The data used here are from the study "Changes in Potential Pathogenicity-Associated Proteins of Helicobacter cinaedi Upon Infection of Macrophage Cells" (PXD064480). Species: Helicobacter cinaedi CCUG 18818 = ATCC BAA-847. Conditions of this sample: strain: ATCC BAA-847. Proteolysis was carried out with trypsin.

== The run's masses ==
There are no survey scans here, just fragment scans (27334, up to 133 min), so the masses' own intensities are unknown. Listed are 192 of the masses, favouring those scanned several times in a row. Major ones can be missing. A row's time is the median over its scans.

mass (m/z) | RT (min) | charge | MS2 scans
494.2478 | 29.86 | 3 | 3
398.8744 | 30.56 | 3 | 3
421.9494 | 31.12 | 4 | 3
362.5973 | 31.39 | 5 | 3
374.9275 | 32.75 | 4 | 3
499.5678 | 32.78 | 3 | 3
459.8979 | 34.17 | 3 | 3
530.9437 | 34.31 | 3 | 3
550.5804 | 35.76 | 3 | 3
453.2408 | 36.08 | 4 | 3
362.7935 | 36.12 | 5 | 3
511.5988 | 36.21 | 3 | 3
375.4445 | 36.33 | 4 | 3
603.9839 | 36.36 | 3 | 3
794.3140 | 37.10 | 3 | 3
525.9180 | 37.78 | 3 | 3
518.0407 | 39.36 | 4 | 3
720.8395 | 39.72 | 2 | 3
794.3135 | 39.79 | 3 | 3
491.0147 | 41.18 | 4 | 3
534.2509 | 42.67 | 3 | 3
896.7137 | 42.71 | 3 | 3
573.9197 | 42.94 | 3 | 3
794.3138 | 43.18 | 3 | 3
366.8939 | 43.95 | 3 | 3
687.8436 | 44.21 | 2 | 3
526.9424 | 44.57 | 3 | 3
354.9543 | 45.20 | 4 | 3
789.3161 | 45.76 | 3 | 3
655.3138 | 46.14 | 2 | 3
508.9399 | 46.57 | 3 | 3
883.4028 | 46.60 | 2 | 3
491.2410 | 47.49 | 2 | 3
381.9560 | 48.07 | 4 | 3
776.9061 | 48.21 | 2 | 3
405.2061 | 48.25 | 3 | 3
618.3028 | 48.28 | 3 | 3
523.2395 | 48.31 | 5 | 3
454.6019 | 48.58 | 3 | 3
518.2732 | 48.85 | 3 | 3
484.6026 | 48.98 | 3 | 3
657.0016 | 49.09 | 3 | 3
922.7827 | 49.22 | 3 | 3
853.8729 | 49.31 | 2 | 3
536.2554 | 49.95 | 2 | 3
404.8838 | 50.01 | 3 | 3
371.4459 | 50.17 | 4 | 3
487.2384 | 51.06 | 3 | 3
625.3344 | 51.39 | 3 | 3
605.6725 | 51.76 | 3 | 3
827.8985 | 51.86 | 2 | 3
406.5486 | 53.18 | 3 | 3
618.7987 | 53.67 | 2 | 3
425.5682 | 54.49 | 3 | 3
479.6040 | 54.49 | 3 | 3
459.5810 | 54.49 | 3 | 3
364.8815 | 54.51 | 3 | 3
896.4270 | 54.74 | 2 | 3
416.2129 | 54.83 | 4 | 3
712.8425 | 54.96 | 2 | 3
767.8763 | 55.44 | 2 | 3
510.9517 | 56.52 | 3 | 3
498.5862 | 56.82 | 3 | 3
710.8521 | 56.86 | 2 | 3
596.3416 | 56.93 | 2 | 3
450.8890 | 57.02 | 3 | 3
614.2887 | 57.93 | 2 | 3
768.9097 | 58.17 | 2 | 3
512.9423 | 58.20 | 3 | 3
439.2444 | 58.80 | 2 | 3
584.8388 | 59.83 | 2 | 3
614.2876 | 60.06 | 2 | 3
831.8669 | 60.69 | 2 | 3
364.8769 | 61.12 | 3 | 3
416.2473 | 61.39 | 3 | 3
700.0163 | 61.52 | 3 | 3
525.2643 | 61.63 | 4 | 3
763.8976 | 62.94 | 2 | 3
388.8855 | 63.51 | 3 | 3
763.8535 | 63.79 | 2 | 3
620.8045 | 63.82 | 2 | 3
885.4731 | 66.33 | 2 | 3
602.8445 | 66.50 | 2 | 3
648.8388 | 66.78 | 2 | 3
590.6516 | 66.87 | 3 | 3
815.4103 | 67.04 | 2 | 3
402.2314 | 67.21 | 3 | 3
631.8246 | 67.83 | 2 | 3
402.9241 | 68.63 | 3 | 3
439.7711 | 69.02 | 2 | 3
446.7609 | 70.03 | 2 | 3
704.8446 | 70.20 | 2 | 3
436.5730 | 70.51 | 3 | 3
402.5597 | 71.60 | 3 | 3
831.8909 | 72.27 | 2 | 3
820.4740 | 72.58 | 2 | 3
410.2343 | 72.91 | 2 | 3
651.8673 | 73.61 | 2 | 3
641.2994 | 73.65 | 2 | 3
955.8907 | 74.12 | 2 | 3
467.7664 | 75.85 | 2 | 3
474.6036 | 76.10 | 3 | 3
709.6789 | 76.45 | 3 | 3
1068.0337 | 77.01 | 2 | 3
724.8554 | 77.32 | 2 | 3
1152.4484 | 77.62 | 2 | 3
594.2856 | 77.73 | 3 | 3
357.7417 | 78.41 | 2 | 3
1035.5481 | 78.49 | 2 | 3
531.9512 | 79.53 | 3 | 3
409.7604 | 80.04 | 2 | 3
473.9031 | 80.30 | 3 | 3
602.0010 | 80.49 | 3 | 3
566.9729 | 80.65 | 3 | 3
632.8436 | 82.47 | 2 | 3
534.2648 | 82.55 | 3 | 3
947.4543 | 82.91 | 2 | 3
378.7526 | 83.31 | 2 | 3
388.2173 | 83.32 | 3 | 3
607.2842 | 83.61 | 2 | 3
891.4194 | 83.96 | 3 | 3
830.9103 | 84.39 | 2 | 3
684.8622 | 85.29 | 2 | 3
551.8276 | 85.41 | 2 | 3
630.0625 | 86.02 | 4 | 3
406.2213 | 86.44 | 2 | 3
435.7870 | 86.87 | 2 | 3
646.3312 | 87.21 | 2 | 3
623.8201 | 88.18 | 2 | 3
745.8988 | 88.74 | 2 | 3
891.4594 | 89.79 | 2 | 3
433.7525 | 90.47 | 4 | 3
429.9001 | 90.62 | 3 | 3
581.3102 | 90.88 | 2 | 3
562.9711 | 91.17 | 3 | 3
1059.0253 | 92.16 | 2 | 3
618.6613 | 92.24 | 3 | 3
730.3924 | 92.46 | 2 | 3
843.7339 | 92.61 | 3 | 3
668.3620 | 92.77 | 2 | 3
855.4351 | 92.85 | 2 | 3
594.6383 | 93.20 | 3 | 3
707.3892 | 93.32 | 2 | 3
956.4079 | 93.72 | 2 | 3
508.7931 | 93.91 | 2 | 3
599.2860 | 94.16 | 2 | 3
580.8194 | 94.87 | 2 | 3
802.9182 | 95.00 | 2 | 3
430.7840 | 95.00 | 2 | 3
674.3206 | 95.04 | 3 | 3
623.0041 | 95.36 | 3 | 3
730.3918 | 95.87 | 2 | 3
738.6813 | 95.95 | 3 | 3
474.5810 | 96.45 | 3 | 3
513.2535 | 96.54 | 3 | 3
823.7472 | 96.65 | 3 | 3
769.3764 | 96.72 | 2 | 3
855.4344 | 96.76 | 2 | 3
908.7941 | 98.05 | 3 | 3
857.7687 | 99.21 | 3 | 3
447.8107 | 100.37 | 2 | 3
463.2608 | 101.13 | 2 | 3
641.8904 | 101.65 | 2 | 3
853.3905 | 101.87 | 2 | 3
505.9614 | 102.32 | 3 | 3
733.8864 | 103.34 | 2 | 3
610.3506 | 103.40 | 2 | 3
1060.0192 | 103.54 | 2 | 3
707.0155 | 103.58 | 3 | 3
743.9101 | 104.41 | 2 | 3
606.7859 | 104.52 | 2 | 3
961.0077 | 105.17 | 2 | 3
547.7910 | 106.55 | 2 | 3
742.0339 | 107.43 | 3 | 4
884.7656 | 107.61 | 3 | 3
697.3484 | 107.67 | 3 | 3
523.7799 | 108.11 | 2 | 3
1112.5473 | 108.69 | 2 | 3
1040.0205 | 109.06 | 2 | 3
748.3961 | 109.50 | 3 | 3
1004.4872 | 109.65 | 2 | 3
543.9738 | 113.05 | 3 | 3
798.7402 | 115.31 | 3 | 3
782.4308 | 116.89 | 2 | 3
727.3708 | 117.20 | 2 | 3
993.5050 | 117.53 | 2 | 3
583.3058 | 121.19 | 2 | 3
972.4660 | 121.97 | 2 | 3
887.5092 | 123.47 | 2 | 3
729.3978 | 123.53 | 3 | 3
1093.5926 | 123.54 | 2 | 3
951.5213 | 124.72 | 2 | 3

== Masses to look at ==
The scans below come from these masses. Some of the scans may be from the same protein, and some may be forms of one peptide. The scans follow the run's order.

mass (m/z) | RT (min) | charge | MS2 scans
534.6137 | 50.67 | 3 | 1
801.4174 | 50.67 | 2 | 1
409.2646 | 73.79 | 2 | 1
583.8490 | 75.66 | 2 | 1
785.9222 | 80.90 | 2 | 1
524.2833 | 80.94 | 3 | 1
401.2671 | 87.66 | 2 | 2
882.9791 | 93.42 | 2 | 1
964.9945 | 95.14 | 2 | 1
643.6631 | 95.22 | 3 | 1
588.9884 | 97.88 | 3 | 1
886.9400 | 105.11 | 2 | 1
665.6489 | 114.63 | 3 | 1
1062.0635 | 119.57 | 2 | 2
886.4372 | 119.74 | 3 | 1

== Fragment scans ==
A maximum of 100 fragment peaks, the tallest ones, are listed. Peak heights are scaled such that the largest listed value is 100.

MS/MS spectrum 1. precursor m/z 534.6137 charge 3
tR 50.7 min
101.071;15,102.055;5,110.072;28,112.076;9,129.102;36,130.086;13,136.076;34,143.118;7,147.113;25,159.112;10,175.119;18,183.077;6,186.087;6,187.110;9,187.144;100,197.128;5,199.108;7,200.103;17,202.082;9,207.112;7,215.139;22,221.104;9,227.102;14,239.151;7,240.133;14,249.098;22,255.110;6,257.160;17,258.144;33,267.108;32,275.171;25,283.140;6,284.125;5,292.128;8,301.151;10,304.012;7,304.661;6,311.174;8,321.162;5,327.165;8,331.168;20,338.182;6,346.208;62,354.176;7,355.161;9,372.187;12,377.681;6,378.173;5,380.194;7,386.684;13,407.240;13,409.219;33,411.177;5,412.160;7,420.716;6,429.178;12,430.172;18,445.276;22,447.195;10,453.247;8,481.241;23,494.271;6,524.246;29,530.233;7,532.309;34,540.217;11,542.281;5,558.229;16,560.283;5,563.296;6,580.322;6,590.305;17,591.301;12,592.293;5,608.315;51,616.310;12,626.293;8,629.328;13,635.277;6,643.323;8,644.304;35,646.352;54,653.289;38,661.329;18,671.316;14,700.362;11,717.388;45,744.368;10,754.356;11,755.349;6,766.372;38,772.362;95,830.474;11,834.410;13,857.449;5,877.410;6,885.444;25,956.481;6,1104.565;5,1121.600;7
Peak annotations: 101.071 is Imm-Q | 102.055 is Imm-E | 110.072 is Imm-H | 129.102 is y1-H2O | 130.086 is y1-NH3 | 136.076 is Imm-Y | 147.113 is y1 | 186.087 is int. AN | 187.144 is a2 | 197.128 is b2-H2O | 200.103 is int. AQ | 202.082 is int. NS | 215.139 is b2 | 249.098 is int. EH-H2O | 257.160 is y2-H2O | 258.144 is y2-NH3 | 267.108 is int. EH | 275.171 is y2 | 283.140 is int. NSV-H2O | 292.128 is int. YQ | 301.151 is int. NSV | 346.208 is y3 | 372.187 is int. ANSV | 377.681 is b6-H2O++ | 378.173 is b6-NH3++ | 380.194 is int. LEH | 386.684 is b6++ | 412.160 is int. EHY-H2O | 430.172 is int. EHY | 445.276 is y4 | 453.247 is a4 | 481.241 is b4 | 532.309 is y5 | 558.229 is int. EHYQ | 616.310 is a5 | 626.293 is b5-H2O | 629.328 is y6-NH3 | 644.304 is b5 | 646.352 is y6 | 700.362 is y7-NH3 | 717.388 is y7 | 744.368 is a6 | 754.356 is b6-H2O | 772.362 is b6 | 830.474 is y8 | 857.449 is a7 | 885.444 is b7 | 956.481 is b8 | 1104.565 is y10-NH3 | 1121.600 is y10
Interpretation: TLEHYQIANSVAQK
Certainty: very high, 99%

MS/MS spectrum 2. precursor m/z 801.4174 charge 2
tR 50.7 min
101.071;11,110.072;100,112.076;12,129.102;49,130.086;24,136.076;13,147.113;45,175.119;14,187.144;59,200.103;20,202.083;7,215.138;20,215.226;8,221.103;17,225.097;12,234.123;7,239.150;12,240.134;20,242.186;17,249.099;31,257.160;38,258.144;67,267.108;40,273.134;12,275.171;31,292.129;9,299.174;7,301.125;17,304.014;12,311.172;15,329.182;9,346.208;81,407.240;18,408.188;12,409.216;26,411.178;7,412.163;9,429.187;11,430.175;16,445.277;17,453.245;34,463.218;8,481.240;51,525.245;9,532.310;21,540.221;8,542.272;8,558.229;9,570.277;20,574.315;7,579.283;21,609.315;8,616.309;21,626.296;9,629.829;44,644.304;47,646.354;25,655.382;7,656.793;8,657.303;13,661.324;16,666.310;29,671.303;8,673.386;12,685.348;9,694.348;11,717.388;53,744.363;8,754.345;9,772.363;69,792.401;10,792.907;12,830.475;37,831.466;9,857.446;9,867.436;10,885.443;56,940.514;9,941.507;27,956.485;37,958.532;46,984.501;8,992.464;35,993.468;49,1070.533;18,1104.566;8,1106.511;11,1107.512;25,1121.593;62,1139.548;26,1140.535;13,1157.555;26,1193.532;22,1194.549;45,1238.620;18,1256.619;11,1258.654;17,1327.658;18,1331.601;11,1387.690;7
The same neutral mass as scan 1, at another charge and at about the same time. Shared peaks include that scan's y2, y3, y4, y5, y6, y7, y8 and y10.
Peak annotations: 101.071 is Imm-Q | 110.072 is Imm-H | 129.102 is y1-H2O | 130.086 is y1-NH3 | 136.076 is Imm-Y | 147.113 is y1 | 187.144 is a2 | 200.103 is int. AQ | 202.083 is int. NS | 215.138 is b2 | 249.099 is int. EH-H2O | 257.160 is y2-H2O | 258.144 is y2-NH3 | 267.108 is int. EH | 275.171 is y2 | 292.129 is int. YQ | 299.174 is int. IAN | 329.182 is y3-NH3 | 346.208 is y3 | 429.187 is int. HYQ | 445.277 is y4 | 453.245 is a4 | 481.240 is b4 | 532.310 is y5 | 542.272 is int. HYQI | 558.229 is int. EHYQ | 570.277 is b10-H2O++ | 579.283 is b10++ | 616.309 is a5 | 626.296 is b5-H2O | 629.829 is y11++ | 644.304 is b5 | 646.354 is y6 | 685.348 is y12-H2O++ | 694.348 is y12++ | 717.388 is y7 | 744.363 is a6 | 754.345 is b6-H2O | 772.363 is b6 | 792.907 is precursor-NH3++ | 830.475 is y8 | 857.446 is a7 | 867.436 is b7-H2O | 885.443 is b7 | 940.514 is y9-H2O | 941.507 is y9-NH3 | 956.485 is b8 | 958.532 is y9 | 1070.533 is b9 | 1104.566 is y10-NH3 | 1121.593 is y10 | 1139.548 is b10-H2O | 1140.535 is b10-NH3 | 1157.555 is b10 | 1238.620 is b11-H2O | 1256.619 is b11 | 1258.654 is y11 | 1327.658 is b12 | 1387.690 is y12
Interpretation: TLEHYQIANSVAQK
Certainty: very high, 99%

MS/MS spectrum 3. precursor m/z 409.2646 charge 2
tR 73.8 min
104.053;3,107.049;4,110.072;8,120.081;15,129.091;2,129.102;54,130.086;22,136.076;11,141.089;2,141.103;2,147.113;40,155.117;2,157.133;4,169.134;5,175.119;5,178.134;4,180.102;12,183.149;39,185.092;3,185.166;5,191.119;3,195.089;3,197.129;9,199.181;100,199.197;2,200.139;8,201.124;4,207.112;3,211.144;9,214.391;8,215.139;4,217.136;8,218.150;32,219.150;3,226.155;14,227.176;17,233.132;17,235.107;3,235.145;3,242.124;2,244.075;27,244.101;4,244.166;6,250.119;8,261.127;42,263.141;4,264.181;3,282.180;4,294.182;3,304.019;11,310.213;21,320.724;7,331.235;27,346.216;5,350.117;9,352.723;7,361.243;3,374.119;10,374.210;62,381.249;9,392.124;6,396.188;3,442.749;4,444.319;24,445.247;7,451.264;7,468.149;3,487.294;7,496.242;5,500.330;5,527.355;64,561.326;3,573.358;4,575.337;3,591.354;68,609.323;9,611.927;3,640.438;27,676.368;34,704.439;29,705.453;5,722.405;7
Peak annotations: 104.053 is Imm-M | 129.102 is y1-H2O | 130.086 is y1-NH3 | 147.113 is y1 | 199.181 is a2 | 200.139 is y2-H2O | 201.124 is y2-NH3 | 218.150 is y2 | 227.176 is b2 | 233.132 is int. IM(ox)-CO | 261.127 is int. IM(ox) | 310.213 is b3-CH4SO | 320.724 is y6-CH4SO++ | 331.235 is y3 | 346.216 is a3 | 352.723 is y6++ | 374.210 is b3 | 444.319 is y4 | 445.247 is int. M(ox)LLA | 487.294 is b4 | 527.355 is y5-CH4SO | 591.354 is y5 | 640.438 is y6-CH4SO | 704.439 is y6
Interpretation: LIM(ox)LLAK
Certainty: very high, 99%

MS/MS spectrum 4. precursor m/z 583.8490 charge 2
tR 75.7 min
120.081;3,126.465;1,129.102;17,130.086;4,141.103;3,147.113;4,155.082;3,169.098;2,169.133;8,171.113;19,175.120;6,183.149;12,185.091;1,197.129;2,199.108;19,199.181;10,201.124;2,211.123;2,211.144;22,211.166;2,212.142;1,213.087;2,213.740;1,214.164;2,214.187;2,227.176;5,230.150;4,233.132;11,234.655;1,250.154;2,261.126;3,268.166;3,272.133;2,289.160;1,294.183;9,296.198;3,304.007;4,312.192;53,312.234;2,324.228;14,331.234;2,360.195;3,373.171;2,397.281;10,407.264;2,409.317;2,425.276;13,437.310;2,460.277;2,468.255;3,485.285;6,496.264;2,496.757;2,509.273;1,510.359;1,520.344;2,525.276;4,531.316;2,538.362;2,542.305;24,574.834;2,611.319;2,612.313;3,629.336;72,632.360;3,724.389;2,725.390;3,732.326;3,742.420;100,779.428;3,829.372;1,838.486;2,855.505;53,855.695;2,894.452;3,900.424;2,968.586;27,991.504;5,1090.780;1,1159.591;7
Peak annotations: 155.082 is int. GP | 169.133 is int. PV-CO | 171.113 is a2 | 175.120 is y1 | 183.149 is int. PL-CO | 197.129 is int. PV | 199.108 is b2 | 199.181 is int. LI-CO | 201.124 is int. IS | 211.144 is int. PL | 227.176 is int. LI | 272.133 is y2-NH3 | 289.160 is y2 | 294.183 is b3-H2O | 312.192 is b3 | 324.228 is int. PLI | 397.281 is a4 | 407.264 is b4-H2O | 425.276 is b4 | 437.310 is int. PLII | 468.255 is y4-NH3 | 485.285 is y4 | 520.344 is b5-H2O | 525.276 is y5-NH3 | 538.362 is b5 | 542.305 is y5 | 612.313 is y6-NH3 | 629.336 is y6 | 725.390 is y7-NH3 | 742.420 is y7 | 838.486 is y8-NH3 | 855.505 is y8 | 968.586 is y9
Interpretation: TPLIISGPVNR
Certainty: very high, 99%
Probably mixed in: M(ox)LVTKPAPDFTAEAIK (3+, m/z 583.32): 147.113 is y1 | 261.126 is b2 | 331.234 is y3 | 360.195 is b3 | 460.277 is y4 | 531.316 is y5 | 632.360 is y6 | 779.428 is y7 | 894.452 is y8 | 991.504 is y9

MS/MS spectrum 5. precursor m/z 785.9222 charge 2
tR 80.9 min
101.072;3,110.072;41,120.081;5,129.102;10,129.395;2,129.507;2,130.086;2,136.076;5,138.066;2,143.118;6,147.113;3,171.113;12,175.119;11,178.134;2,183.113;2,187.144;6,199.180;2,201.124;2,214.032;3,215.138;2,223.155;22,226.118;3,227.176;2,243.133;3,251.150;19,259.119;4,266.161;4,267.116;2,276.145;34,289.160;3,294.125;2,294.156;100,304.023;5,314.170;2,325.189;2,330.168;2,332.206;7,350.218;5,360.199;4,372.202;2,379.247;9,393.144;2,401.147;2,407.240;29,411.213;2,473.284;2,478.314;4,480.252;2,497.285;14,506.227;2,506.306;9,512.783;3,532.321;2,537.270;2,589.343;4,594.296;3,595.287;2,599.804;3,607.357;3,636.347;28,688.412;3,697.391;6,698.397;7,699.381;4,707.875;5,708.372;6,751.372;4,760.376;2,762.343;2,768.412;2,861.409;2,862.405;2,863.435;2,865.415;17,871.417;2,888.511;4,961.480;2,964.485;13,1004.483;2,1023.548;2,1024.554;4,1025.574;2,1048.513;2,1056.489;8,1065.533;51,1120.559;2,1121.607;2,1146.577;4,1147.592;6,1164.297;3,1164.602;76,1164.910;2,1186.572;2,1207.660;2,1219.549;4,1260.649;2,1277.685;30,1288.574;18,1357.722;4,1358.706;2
Peak annotations: 110.072 is Imm-H | 129.102 is a2 | 136.076 is Imm-Y | 175.119 is y1 | 183.113 is int. VT-H2O | 201.124 is int. VT | 223.155 is int. HI-CO | 251.150 is int. HI | 266.161 is a3 | 276.145 is b3-H2O | 289.160 is y2 | 294.156 is b3 | 350.218 is int. VHI | 360.199 is y3 | 379.247 is a4 | 407.240 is b4 | 473.284 is y4 | 478.314 is a5 | 506.227 is int. NDYL | 506.306 is b5 | 589.343 is b6-H2O | 607.357 is b6 | 636.347 is y5 | 688.412 is b7-H2O | 707.875 is y12++ | 708.372 is y12++ iso1 | 751.372 is y6 | 865.415 is y7 | 964.485 is y8 | 1048.513 is y9-NH3 | 1065.533 is y9 | 1164.602 is y10 | 1260.649 is y11-NH3 | 1277.685 is y11
Interpretation: GVHIVTVNDYLANR
Certainty: very high, 99%

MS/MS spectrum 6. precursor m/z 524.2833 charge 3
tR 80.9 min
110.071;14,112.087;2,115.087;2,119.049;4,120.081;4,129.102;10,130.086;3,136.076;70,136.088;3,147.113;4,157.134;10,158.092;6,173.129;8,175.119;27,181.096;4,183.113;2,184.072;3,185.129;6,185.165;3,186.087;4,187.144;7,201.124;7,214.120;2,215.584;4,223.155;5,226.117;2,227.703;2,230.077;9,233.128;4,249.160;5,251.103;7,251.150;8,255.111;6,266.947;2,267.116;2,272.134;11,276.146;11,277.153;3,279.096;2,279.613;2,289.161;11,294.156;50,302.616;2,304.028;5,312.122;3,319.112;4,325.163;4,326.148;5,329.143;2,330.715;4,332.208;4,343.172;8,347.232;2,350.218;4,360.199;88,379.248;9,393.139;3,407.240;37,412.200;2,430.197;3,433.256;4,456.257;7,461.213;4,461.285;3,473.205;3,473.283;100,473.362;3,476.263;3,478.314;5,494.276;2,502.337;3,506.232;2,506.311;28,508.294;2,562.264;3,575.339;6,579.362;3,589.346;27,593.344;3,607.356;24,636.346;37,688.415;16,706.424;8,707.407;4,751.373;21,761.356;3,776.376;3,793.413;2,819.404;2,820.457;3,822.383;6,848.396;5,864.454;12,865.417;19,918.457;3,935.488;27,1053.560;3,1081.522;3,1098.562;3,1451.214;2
Same neutral mass as scan 5, at another charge and at about the same time. The peaks in common include that scan's b6, y1, y2, y3, y4, y5, y6 and y7.
Peak annotations: 110.071 is Imm-H | 112.087 is Imm-R-NH3 | 129.102 is a2 | 136.076 is Imm-Y | 157.134 is int. LA-CO | 158.092 is y1-NH3 | 173.129 is int. VT-CO | 175.119 is y1 | 183.113 is int. VT-H2O | 185.129 is int. LA | 186.087 is int. AN | 201.124 is int. VT | 214.120 is int. VN | 223.155 is int. HI-CO | 230.077 is int. ND | 249.160 is int. YL-CO | 251.103 is int. DY-CO | 251.150 is int. HI | 272.134 is y2-NH3 | 276.146 is b3-H2O | 277.153 is int. YL | 279.096 is int. DY | 289.161 is y2 | 294.156 is b3 | 329.143 is int. VND | 343.172 is y3-NH3 | 350.218 is int. VHI | 360.199 is y3 | 379.248 is a4 | 393.139 is int. NDY | 407.240 is b4 | 456.257 is y4-NH3 | 473.283 is y4 | 478.314 is a5 | 506.311 is b5 | 579.362 is a6 | 589.346 is b6-H2O | 607.356 is b6 | 636.346 is y5 | 688.415 is b7-H2O | 706.424 is b7 | 751.373 is y6 | 848.396 is y7-NH3 | 865.417 is y7 | 935.488 is b9 | 1081.522 is b10-NH3 | 1098.562 is b10
Interpretation: GVHIVTVNDYLANR
Certainty: very high, 99%

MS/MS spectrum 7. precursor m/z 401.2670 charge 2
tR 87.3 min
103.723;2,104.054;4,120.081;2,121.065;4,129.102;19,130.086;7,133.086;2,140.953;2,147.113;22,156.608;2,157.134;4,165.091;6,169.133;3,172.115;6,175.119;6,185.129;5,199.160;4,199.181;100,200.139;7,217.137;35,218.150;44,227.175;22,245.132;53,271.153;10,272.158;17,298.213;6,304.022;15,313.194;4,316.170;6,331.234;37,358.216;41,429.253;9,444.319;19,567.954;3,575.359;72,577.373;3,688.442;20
Relative to scan 3, the neutral mass is about 16.00 Da lighter. Recurring here: scan 3's b2, y1, y2, y3 and y4. Shifted by that mass: scan 3's b3 to 358.216, y5 to 575.359, y6 to 688.442.
Peak annotations: 104.054 is Imm-M | 129.102 is y1-H2O | 130.086 is y1-NH3 | 147.113 is y1 | 157.134 is int. LA-CO | 185.129 is int. LA | 199.181 is a2 | 200.139 is y2-H2O | 217.137 is int. IM-CO | 218.150 is y2 | 227.175 is b2 | 245.132 is int. IM | 298.213 is int. LLA | 331.234 is y3 | 358.216 is b3 | 429.253 is int. MLLA | 444.319 is y4 | 575.359 is y5 | 688.442 is y6
Interpretation: LIMLLAK
Certainty: very high, 99%

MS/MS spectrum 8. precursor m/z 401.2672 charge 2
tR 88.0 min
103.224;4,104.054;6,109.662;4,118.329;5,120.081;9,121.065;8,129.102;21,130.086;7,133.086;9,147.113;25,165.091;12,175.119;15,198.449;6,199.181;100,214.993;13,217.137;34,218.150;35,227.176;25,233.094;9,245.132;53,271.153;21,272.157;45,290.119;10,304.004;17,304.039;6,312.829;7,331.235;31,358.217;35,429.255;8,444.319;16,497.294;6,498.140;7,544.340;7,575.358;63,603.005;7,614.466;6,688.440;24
The same precursor as scan 7. Shared peaks include scan 7's b2, b3, y1, y2, y3, y4, y5 and y6.
Peak annotations: 104.054 is Imm-M | 129.102 is y1-H2O | 130.086 is y1-NH3 | 147.113 is y1 | 199.181 is a2 | 217.137 is int. IM-CO | 218.150 is y2 | 227.176 is b2 | 245.132 is int. IM | 331.235 is y3 | 358.217 is b3 | 429.255 is int. MLLA | 444.319 is y4 | 575.358 is y5 | 688.440 is y6
Interpretation: LIMLLAK
Certainty: very high, 99%

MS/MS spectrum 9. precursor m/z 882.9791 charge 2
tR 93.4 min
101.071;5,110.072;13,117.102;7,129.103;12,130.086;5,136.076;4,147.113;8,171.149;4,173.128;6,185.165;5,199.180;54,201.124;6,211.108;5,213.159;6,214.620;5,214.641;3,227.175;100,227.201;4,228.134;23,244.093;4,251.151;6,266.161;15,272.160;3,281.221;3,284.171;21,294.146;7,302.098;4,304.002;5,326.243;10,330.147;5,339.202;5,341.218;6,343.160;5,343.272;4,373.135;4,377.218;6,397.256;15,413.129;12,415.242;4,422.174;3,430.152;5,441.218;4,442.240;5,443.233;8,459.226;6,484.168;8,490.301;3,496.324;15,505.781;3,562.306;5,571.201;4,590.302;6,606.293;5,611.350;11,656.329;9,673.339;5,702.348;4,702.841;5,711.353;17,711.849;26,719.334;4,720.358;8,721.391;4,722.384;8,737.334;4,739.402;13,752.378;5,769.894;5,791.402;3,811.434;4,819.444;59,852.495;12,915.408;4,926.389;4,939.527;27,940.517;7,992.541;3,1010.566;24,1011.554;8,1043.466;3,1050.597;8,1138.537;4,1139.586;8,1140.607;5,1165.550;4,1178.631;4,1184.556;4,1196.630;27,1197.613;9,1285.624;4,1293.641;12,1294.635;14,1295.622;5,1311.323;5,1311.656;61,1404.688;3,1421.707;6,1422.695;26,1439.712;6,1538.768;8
Peak annotations: 101.071 is Imm-Q | 110.072 is Imm-H | 129.103 is y1-H2O | 130.086 is y1-NH3 | 147.113 is y1 | 173.128 is int. SL-CO | 185.165 is int. LV-CO | 199.180 is a2 | 201.124 is int. SL | 213.159 is int. LV | 227.175 is b2 | 228.134 is int. VQ | 244.093 is int. QN(deam) | 251.151 is int. LH | 266.161 is y2-H2O | 272.160 is int. ASL | 284.171 is y2 | 302.098 is int. N(deam)GE | 326.243 is b3 | 341.218 is int. LVQ | 343.160 is int. VQN(deam) | 373.135 is int. N(deam)GEA | 397.256 is y3 | 496.324 is y4 | 505.781 is y9++ | 590.302 is y11-NH3++ | 611.350 is y5 | 656.329 is y12++ | 711.353 is y13-H2O++ | 711.849 is y13-NH3++ | 720.358 is y13++ | 721.391 is y6-H2O | 722.384 is y6-NH3 | 739.402 is y6 | 769.894 is y14++ | 852.495 is y7 | 939.527 is y8 | 992.541 is y9-H2O | 1010.566 is y9 | 1178.631 is y11-H2O | 1196.630 is y11 | 1293.641 is y12-H2O | 1294.635 is y12-NH3 | 1311.656 is y12 | 1421.707 is y13-H2O | 1422.695 is y13-NH3 | 1439.712 is y13 | 1538.768 is y14
Interpretation: ILVQN(deam)GEASLQDVLHK
Certainty: very high, 98%

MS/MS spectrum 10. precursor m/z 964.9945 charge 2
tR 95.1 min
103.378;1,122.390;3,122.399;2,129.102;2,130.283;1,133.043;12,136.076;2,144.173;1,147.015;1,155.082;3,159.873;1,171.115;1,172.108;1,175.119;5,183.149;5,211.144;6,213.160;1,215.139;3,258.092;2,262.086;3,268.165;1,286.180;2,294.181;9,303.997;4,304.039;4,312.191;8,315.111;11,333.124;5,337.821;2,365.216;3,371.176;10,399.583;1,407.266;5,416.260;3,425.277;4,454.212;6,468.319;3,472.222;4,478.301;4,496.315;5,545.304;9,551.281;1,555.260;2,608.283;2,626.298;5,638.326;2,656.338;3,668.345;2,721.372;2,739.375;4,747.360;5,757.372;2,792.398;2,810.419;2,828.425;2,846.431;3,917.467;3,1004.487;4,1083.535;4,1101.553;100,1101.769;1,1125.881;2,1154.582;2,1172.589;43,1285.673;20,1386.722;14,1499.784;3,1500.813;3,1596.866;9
Peak annotations: 133.043 is Imm-C(cam) | 155.082 is b2-H2O | 175.119 is y1 | 183.149 is int. PL-CO | 211.144 is int. PL | 215.139 is int. LT | 258.092 is int. C(cam)P | 262.086 is int. TC(cam) | 294.181 is int. PLT-H2O | 312.191 is int. PLT | 315.111 is b3-H2O | 333.124 is b3 | 371.176 is int. C(cam)PL | 416.260 is y3 | 425.277 is int. PLTL | 472.222 is int. TC(cam)PL | 496.315 is int. PLTLA | 545.304 is y4 | 551.281 is y10++ | 626.298 is b6-H2O | 739.375 is b7-H2O | 747.360 is y6 | 810.419 is b8-H2O | 828.425 is b8 | 846.431 is y7 | 917.467 is y8 | 1101.553 is y10 | 1154.582 is y11-H2O | 1172.589 is y11 | 1285.673 is y12 | 1386.722 is y13 | 1596.866 is y15
Interpretation: ATC(cam)PLTLAPSAVSDEQLR
Certainty: very high, 99%

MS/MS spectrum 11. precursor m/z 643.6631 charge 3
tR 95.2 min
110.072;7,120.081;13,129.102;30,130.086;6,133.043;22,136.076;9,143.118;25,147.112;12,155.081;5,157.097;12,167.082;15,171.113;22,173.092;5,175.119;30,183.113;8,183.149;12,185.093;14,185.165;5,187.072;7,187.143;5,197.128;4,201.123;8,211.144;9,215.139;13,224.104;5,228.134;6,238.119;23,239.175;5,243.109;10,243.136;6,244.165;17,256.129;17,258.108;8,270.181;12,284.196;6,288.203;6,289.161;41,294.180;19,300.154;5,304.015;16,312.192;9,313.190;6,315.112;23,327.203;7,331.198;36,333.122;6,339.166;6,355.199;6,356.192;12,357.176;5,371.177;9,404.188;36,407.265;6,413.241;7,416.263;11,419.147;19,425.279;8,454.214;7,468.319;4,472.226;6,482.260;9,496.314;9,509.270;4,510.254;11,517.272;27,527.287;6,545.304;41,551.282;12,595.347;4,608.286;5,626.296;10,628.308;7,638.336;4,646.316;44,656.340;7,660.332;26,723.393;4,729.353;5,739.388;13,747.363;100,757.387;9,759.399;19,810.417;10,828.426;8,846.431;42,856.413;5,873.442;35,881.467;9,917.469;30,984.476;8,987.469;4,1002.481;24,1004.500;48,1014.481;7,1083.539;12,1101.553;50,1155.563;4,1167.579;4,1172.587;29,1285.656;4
Same neutral mass as scan 10, at another charge and at about the same time. The peaks in common include scan 10's y3, y4, y6, y7, y8, y10, y10++ and y11.
Peak annotations: 133.043 is Imm-C(cam) | 155.081 is b2-H2O | 173.092 is b2 | 175.119 is y1 | 238.119 is int. APS-H2O | 256.129 is int. APS | 288.203 is y2 | 294.180 is int. PLT-H2O | 312.192 is int. PLT | 315.112 is b3-H2O | 333.122 is b3 | 355.199 is int. PSAV | 371.177 is int. C(cam)PL | 416.263 is y3 | 425.279 is int. PLTL | 472.226 is int. TC(cam)PL | 496.314 is int. PLTLA | 545.304 is y4 | 551.282 is y10++ | 626.296 is b6-H2O | 660.332 is y5 | 729.353 is y6-H2O | 747.363 is y6 | 757.387 is b7 | 810.417 is b8-H2O | 828.426 is b8 | 846.431 is y7 | 917.469 is y8 | 987.469 is y9-NH3 | 1004.500 is y9 | 1101.553 is y10 | 1155.563 is y11-NH3 | 1172.587 is y11
Interpretation: ATC(cam)PLTLAPSAVSDEQLR
Certainty: very high, 99%

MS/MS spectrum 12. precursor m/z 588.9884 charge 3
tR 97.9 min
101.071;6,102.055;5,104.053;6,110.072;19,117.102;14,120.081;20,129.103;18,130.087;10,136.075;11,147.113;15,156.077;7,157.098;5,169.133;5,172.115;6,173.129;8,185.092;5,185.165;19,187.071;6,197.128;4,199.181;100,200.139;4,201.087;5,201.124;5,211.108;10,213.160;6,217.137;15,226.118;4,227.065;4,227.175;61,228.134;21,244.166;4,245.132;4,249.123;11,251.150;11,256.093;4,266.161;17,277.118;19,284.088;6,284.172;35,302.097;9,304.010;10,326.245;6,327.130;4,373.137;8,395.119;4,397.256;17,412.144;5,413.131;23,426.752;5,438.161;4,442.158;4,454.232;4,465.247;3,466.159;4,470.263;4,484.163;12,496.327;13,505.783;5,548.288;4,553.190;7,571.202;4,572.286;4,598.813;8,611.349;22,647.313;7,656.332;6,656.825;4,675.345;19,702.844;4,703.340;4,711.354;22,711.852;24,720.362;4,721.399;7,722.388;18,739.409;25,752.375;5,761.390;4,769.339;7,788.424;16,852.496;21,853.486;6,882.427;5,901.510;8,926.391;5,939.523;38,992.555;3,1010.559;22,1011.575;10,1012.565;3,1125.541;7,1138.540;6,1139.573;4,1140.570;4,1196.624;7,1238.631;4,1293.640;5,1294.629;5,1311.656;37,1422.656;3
The same neutral mass as scan 9, in a different charge state, but 4 min later. Recurring here: scan 9's y7, y8, y9, y9++, y11, y12, y12++ and y13++.
Peak annotations: 101.071 is Imm-Q | 102.055 is Imm-E | 110.072 is Imm-H | 129.103 is y1-H2O | 130.087 is y1-NH3 | 147.113 is y1 | 173.129 is int. SL-CO | 185.165 is int. LV-CO | 187.071 is int. GE | 199.181 is a2 | 200.139 is int. VQ-CO | 201.087 is int. EA | 201.124 is int. SL | 213.160 is int. LV | 227.175 is b2 | 228.134 is int. VQ | 251.150 is int. LH | 266.161 is y2-H2O | 284.088 is int. N(deam)GE-H2O | 284.172 is y2 | 302.097 is int. N(deam)GE | 326.245 is b3 | 373.137 is int. N(deam)GEA | 397.256 is y3 | 426.752 is y7++ | 465.247 is int. DVLH | 470.263 is y8++ | 496.327 is y4 | 505.783 is y9++ | 598.813 is y11++ | 611.349 is y5 | 647.313 is y12-H2O++ | 656.332 is y12++ | 711.354 is y13-H2O++ | 711.852 is y13-NH3++ | 720.362 is y13++ | 721.399 is y6-H2O | 722.388 is y6-NH3 | 739.409 is y6 | 761.390 is y14-NH3++ | 852.496 is y7 | 939.523 is y8 | 992.555 is y9-H2O | 1010.559 is y9 | 1196.624 is y11 | 1293.640 is y12-H2O | 1294.629 is y12-NH3 | 1311.656 is y12
Interpretation: ILVQN(deam)GEASLQDVLHK
Certainty: very high, 99%

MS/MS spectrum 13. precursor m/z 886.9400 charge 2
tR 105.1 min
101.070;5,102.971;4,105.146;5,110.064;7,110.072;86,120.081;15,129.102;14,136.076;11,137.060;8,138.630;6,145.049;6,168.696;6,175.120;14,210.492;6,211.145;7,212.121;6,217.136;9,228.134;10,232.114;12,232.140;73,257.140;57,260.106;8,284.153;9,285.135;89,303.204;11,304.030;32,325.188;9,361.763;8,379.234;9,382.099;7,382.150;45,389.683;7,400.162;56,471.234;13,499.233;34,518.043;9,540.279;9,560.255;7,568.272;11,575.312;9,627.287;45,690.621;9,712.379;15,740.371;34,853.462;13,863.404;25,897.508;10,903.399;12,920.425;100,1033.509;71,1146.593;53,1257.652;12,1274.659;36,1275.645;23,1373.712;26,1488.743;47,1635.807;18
Peak annotations: 101.070 is Imm-Q | 110.072 is Imm-H | 120.081 is Imm-F | 175.120 is y1 | 228.134 is int. VQ | 232.140 is y2 | 257.140 is a2 | 285.135 is b2 | 382.150 is b3-H2O | 400.162 is b3 | 471.234 is a4 | 499.233 is b4 | 627.287 is b5 | 712.379 is a6 | 740.371 is b6 | 853.462 is b7 | 863.404 is y8 | 903.399 is y9-NH3 | 920.425 is y9 | 1033.509 is y10 | 1146.593 is y11 | 1274.659 is y12 | 1373.712 is y13 | 1488.743 is y14 | 1635.807 is y15
Interpretation: HFDVQLIGGMTLNDGR
Certainty: very high, 99%

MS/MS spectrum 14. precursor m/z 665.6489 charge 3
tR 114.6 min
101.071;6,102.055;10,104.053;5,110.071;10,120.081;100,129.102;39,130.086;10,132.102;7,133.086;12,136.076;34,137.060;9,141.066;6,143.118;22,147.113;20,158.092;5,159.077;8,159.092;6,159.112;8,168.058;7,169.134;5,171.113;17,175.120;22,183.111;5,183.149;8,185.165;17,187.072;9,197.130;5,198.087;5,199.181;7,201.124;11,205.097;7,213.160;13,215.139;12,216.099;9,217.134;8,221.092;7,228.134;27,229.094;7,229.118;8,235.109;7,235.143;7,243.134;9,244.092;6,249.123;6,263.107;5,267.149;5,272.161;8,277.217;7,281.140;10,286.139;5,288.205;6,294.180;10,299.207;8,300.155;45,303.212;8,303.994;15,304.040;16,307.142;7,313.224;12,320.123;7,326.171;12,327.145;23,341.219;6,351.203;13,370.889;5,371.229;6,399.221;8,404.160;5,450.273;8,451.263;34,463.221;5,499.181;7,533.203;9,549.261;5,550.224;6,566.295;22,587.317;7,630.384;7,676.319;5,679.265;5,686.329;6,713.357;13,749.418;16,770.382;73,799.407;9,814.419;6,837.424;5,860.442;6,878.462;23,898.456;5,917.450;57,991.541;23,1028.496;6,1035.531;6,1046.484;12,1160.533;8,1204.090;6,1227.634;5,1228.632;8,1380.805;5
Peak annotations: 102.055 is Imm-E | 120.081 is Imm-F | 136.076 is Imm-Y | 158.092 is y1-NH3 | 159.077 is a2 | 175.120 is y1 | 187.072 is b2 | 272.161 is a3 | 288.205 is y2 | 300.155 is b3 | 320.123 is int. GFD | 371.229 is a4 | 399.221 is b4 | 451.263 is y3 | 549.261 is y4-NH3 | 566.295 is y4 | 713.357 is y5 | 770.382 is y6 | 917.450 is y7 | 1028.496 is y8-H2O | 1046.484 is y8 | 1160.533 is y9
Interpretation: ADIVYGTNNEFGFDYLR with an M+1 precursor
Certainty: very high, 99%

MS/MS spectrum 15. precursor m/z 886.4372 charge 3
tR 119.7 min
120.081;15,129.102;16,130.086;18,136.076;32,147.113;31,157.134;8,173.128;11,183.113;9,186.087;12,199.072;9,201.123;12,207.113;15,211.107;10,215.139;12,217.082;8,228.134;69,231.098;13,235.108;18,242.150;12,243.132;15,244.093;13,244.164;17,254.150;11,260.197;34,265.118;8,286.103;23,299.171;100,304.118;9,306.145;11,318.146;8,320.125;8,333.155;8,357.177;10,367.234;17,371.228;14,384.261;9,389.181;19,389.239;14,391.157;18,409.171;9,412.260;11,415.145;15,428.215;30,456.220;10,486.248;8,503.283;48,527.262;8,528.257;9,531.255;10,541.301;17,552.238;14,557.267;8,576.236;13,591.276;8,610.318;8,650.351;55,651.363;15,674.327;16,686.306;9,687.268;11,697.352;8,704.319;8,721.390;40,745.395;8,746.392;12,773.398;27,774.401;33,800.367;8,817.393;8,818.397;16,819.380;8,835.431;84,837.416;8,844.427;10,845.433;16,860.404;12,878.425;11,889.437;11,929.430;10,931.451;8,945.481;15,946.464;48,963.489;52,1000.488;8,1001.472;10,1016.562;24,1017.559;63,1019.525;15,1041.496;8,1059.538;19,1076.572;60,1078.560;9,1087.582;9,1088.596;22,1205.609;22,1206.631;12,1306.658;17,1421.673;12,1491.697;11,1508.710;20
Peak annotations: 120.081 is Imm-F | 129.102 is y1-H2O | 130.086 is y1-NH3 | 136.076 is Imm-Y | 147.113 is y1 | 173.128 is int. SL-CO | 183.113 is int. SL-H2O | 186.087 is int. NA | 199.072 is int. ES-H2O | 201.123 is int. SL | 207.113 is int. YA-CO | 211.107 is b2-NH3 | 215.139 is int. LE-CO | 217.082 is int. ES | 228.134 is b2 | 231.098 is int. TE | 235.108 is int. YA | 242.150 is int. LQ | 243.132 is int. LE | 244.093 is int. NE | 260.197 is y2 | 299.171 is b3 | 333.155 is int. NAF | 357.177 is int. NEL | 371.228 is y3-H2O | 384.261 is a4 | 389.239 is y3 | 409.171 is int. SSYA | 412.260 is b4 | 428.215 is int. NALE | 503.283 is y4 | 541.301 is b5 | 610.318 is b6-H2O | 650.351 is y5 | 697.352 is b7-H2O | 721.390 is y6 | 818.397 is y7-NH3 | 835.431 is y7 | 878.425 is b8 | 931.451 is b9-H2O | 945.481 is y8-H2O | 946.464 is y8-NH3 | 963.489 is y8 | 1059.538 is y9-NH3 | 1076.572 is y9 | 1205.609 is y10 | 1306.658 is y11 | 1491.697 is y13-NH3 | 1508.710 is y13
Interpretation: INALESSYASLSDTELQNAFNELK
Certainty: very high, 99%

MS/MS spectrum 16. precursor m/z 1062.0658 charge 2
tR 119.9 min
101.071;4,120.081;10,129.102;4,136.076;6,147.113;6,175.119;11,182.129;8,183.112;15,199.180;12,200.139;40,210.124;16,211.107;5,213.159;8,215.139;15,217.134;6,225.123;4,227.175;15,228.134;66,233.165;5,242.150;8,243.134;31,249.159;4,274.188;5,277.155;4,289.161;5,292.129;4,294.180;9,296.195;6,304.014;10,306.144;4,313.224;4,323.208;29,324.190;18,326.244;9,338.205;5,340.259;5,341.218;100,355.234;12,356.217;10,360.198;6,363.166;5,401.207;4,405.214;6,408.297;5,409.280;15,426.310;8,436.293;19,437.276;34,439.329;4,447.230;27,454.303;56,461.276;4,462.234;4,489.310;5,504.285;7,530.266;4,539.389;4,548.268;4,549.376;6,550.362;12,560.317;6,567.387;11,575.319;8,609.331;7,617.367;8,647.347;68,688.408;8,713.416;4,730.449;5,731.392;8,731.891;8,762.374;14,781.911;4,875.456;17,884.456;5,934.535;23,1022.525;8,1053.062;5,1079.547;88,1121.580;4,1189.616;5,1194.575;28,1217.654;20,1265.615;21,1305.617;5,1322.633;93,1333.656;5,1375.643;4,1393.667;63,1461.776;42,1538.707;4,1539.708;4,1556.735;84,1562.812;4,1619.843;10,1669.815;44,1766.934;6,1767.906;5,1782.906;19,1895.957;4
Peak annotations: none made
Interpretation: none found

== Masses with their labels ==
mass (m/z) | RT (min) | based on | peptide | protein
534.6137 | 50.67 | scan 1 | TLEHYQIANSVAQK | secA
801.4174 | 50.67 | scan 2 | TLEHYQIANSVAQK | secA
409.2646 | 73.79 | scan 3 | LIM(ox)LLAK | aspS
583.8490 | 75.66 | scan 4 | TPLIISGPVNR | secA
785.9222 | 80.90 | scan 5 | GVHIVTVNDYLANR | secA
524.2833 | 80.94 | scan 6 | GVHIVTVNDYLANR | secA
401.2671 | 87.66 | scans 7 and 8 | LIMLLAK | aspS
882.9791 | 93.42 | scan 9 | ILVQN(deam)GEASLQDVLHK | secA
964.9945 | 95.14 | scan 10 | ATC(cam)PLTLAPSAVSDEQLR | aspS
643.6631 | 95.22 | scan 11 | ATC(cam)PLTLAPSAVSDEQLR | aspS
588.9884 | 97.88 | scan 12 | ILVQN(deam)GEASLQDVLHK | secA
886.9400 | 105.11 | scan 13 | HFDVQLIGGMTLNDGR | secA
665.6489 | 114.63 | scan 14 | ADIVYGTNNEFGFDYLR with an M+1 precursor | secA
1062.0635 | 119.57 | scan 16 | unassigned | -
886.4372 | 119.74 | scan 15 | INALESSYASLSDTELQNAFNELK | secA

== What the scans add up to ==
- Scans 1, 2, 4, 5, 6, 9, 12, 13, 14 and 15: 7 peptides of Protein translocase subunit SecA (secA, A0AAI8MM41). These scans cover residues 28-67, 84-99, 126-139, 174-190 and 223-247 of its 851 residues.
- Scans 3, 7, 8, 10 and 11: 2 peptides of Aspartate--tRNA(Asp/Asn) ligase (aspS, A0AAI8MMG7). These scans cover residues 531-537 and 553-570 of its 579 residues.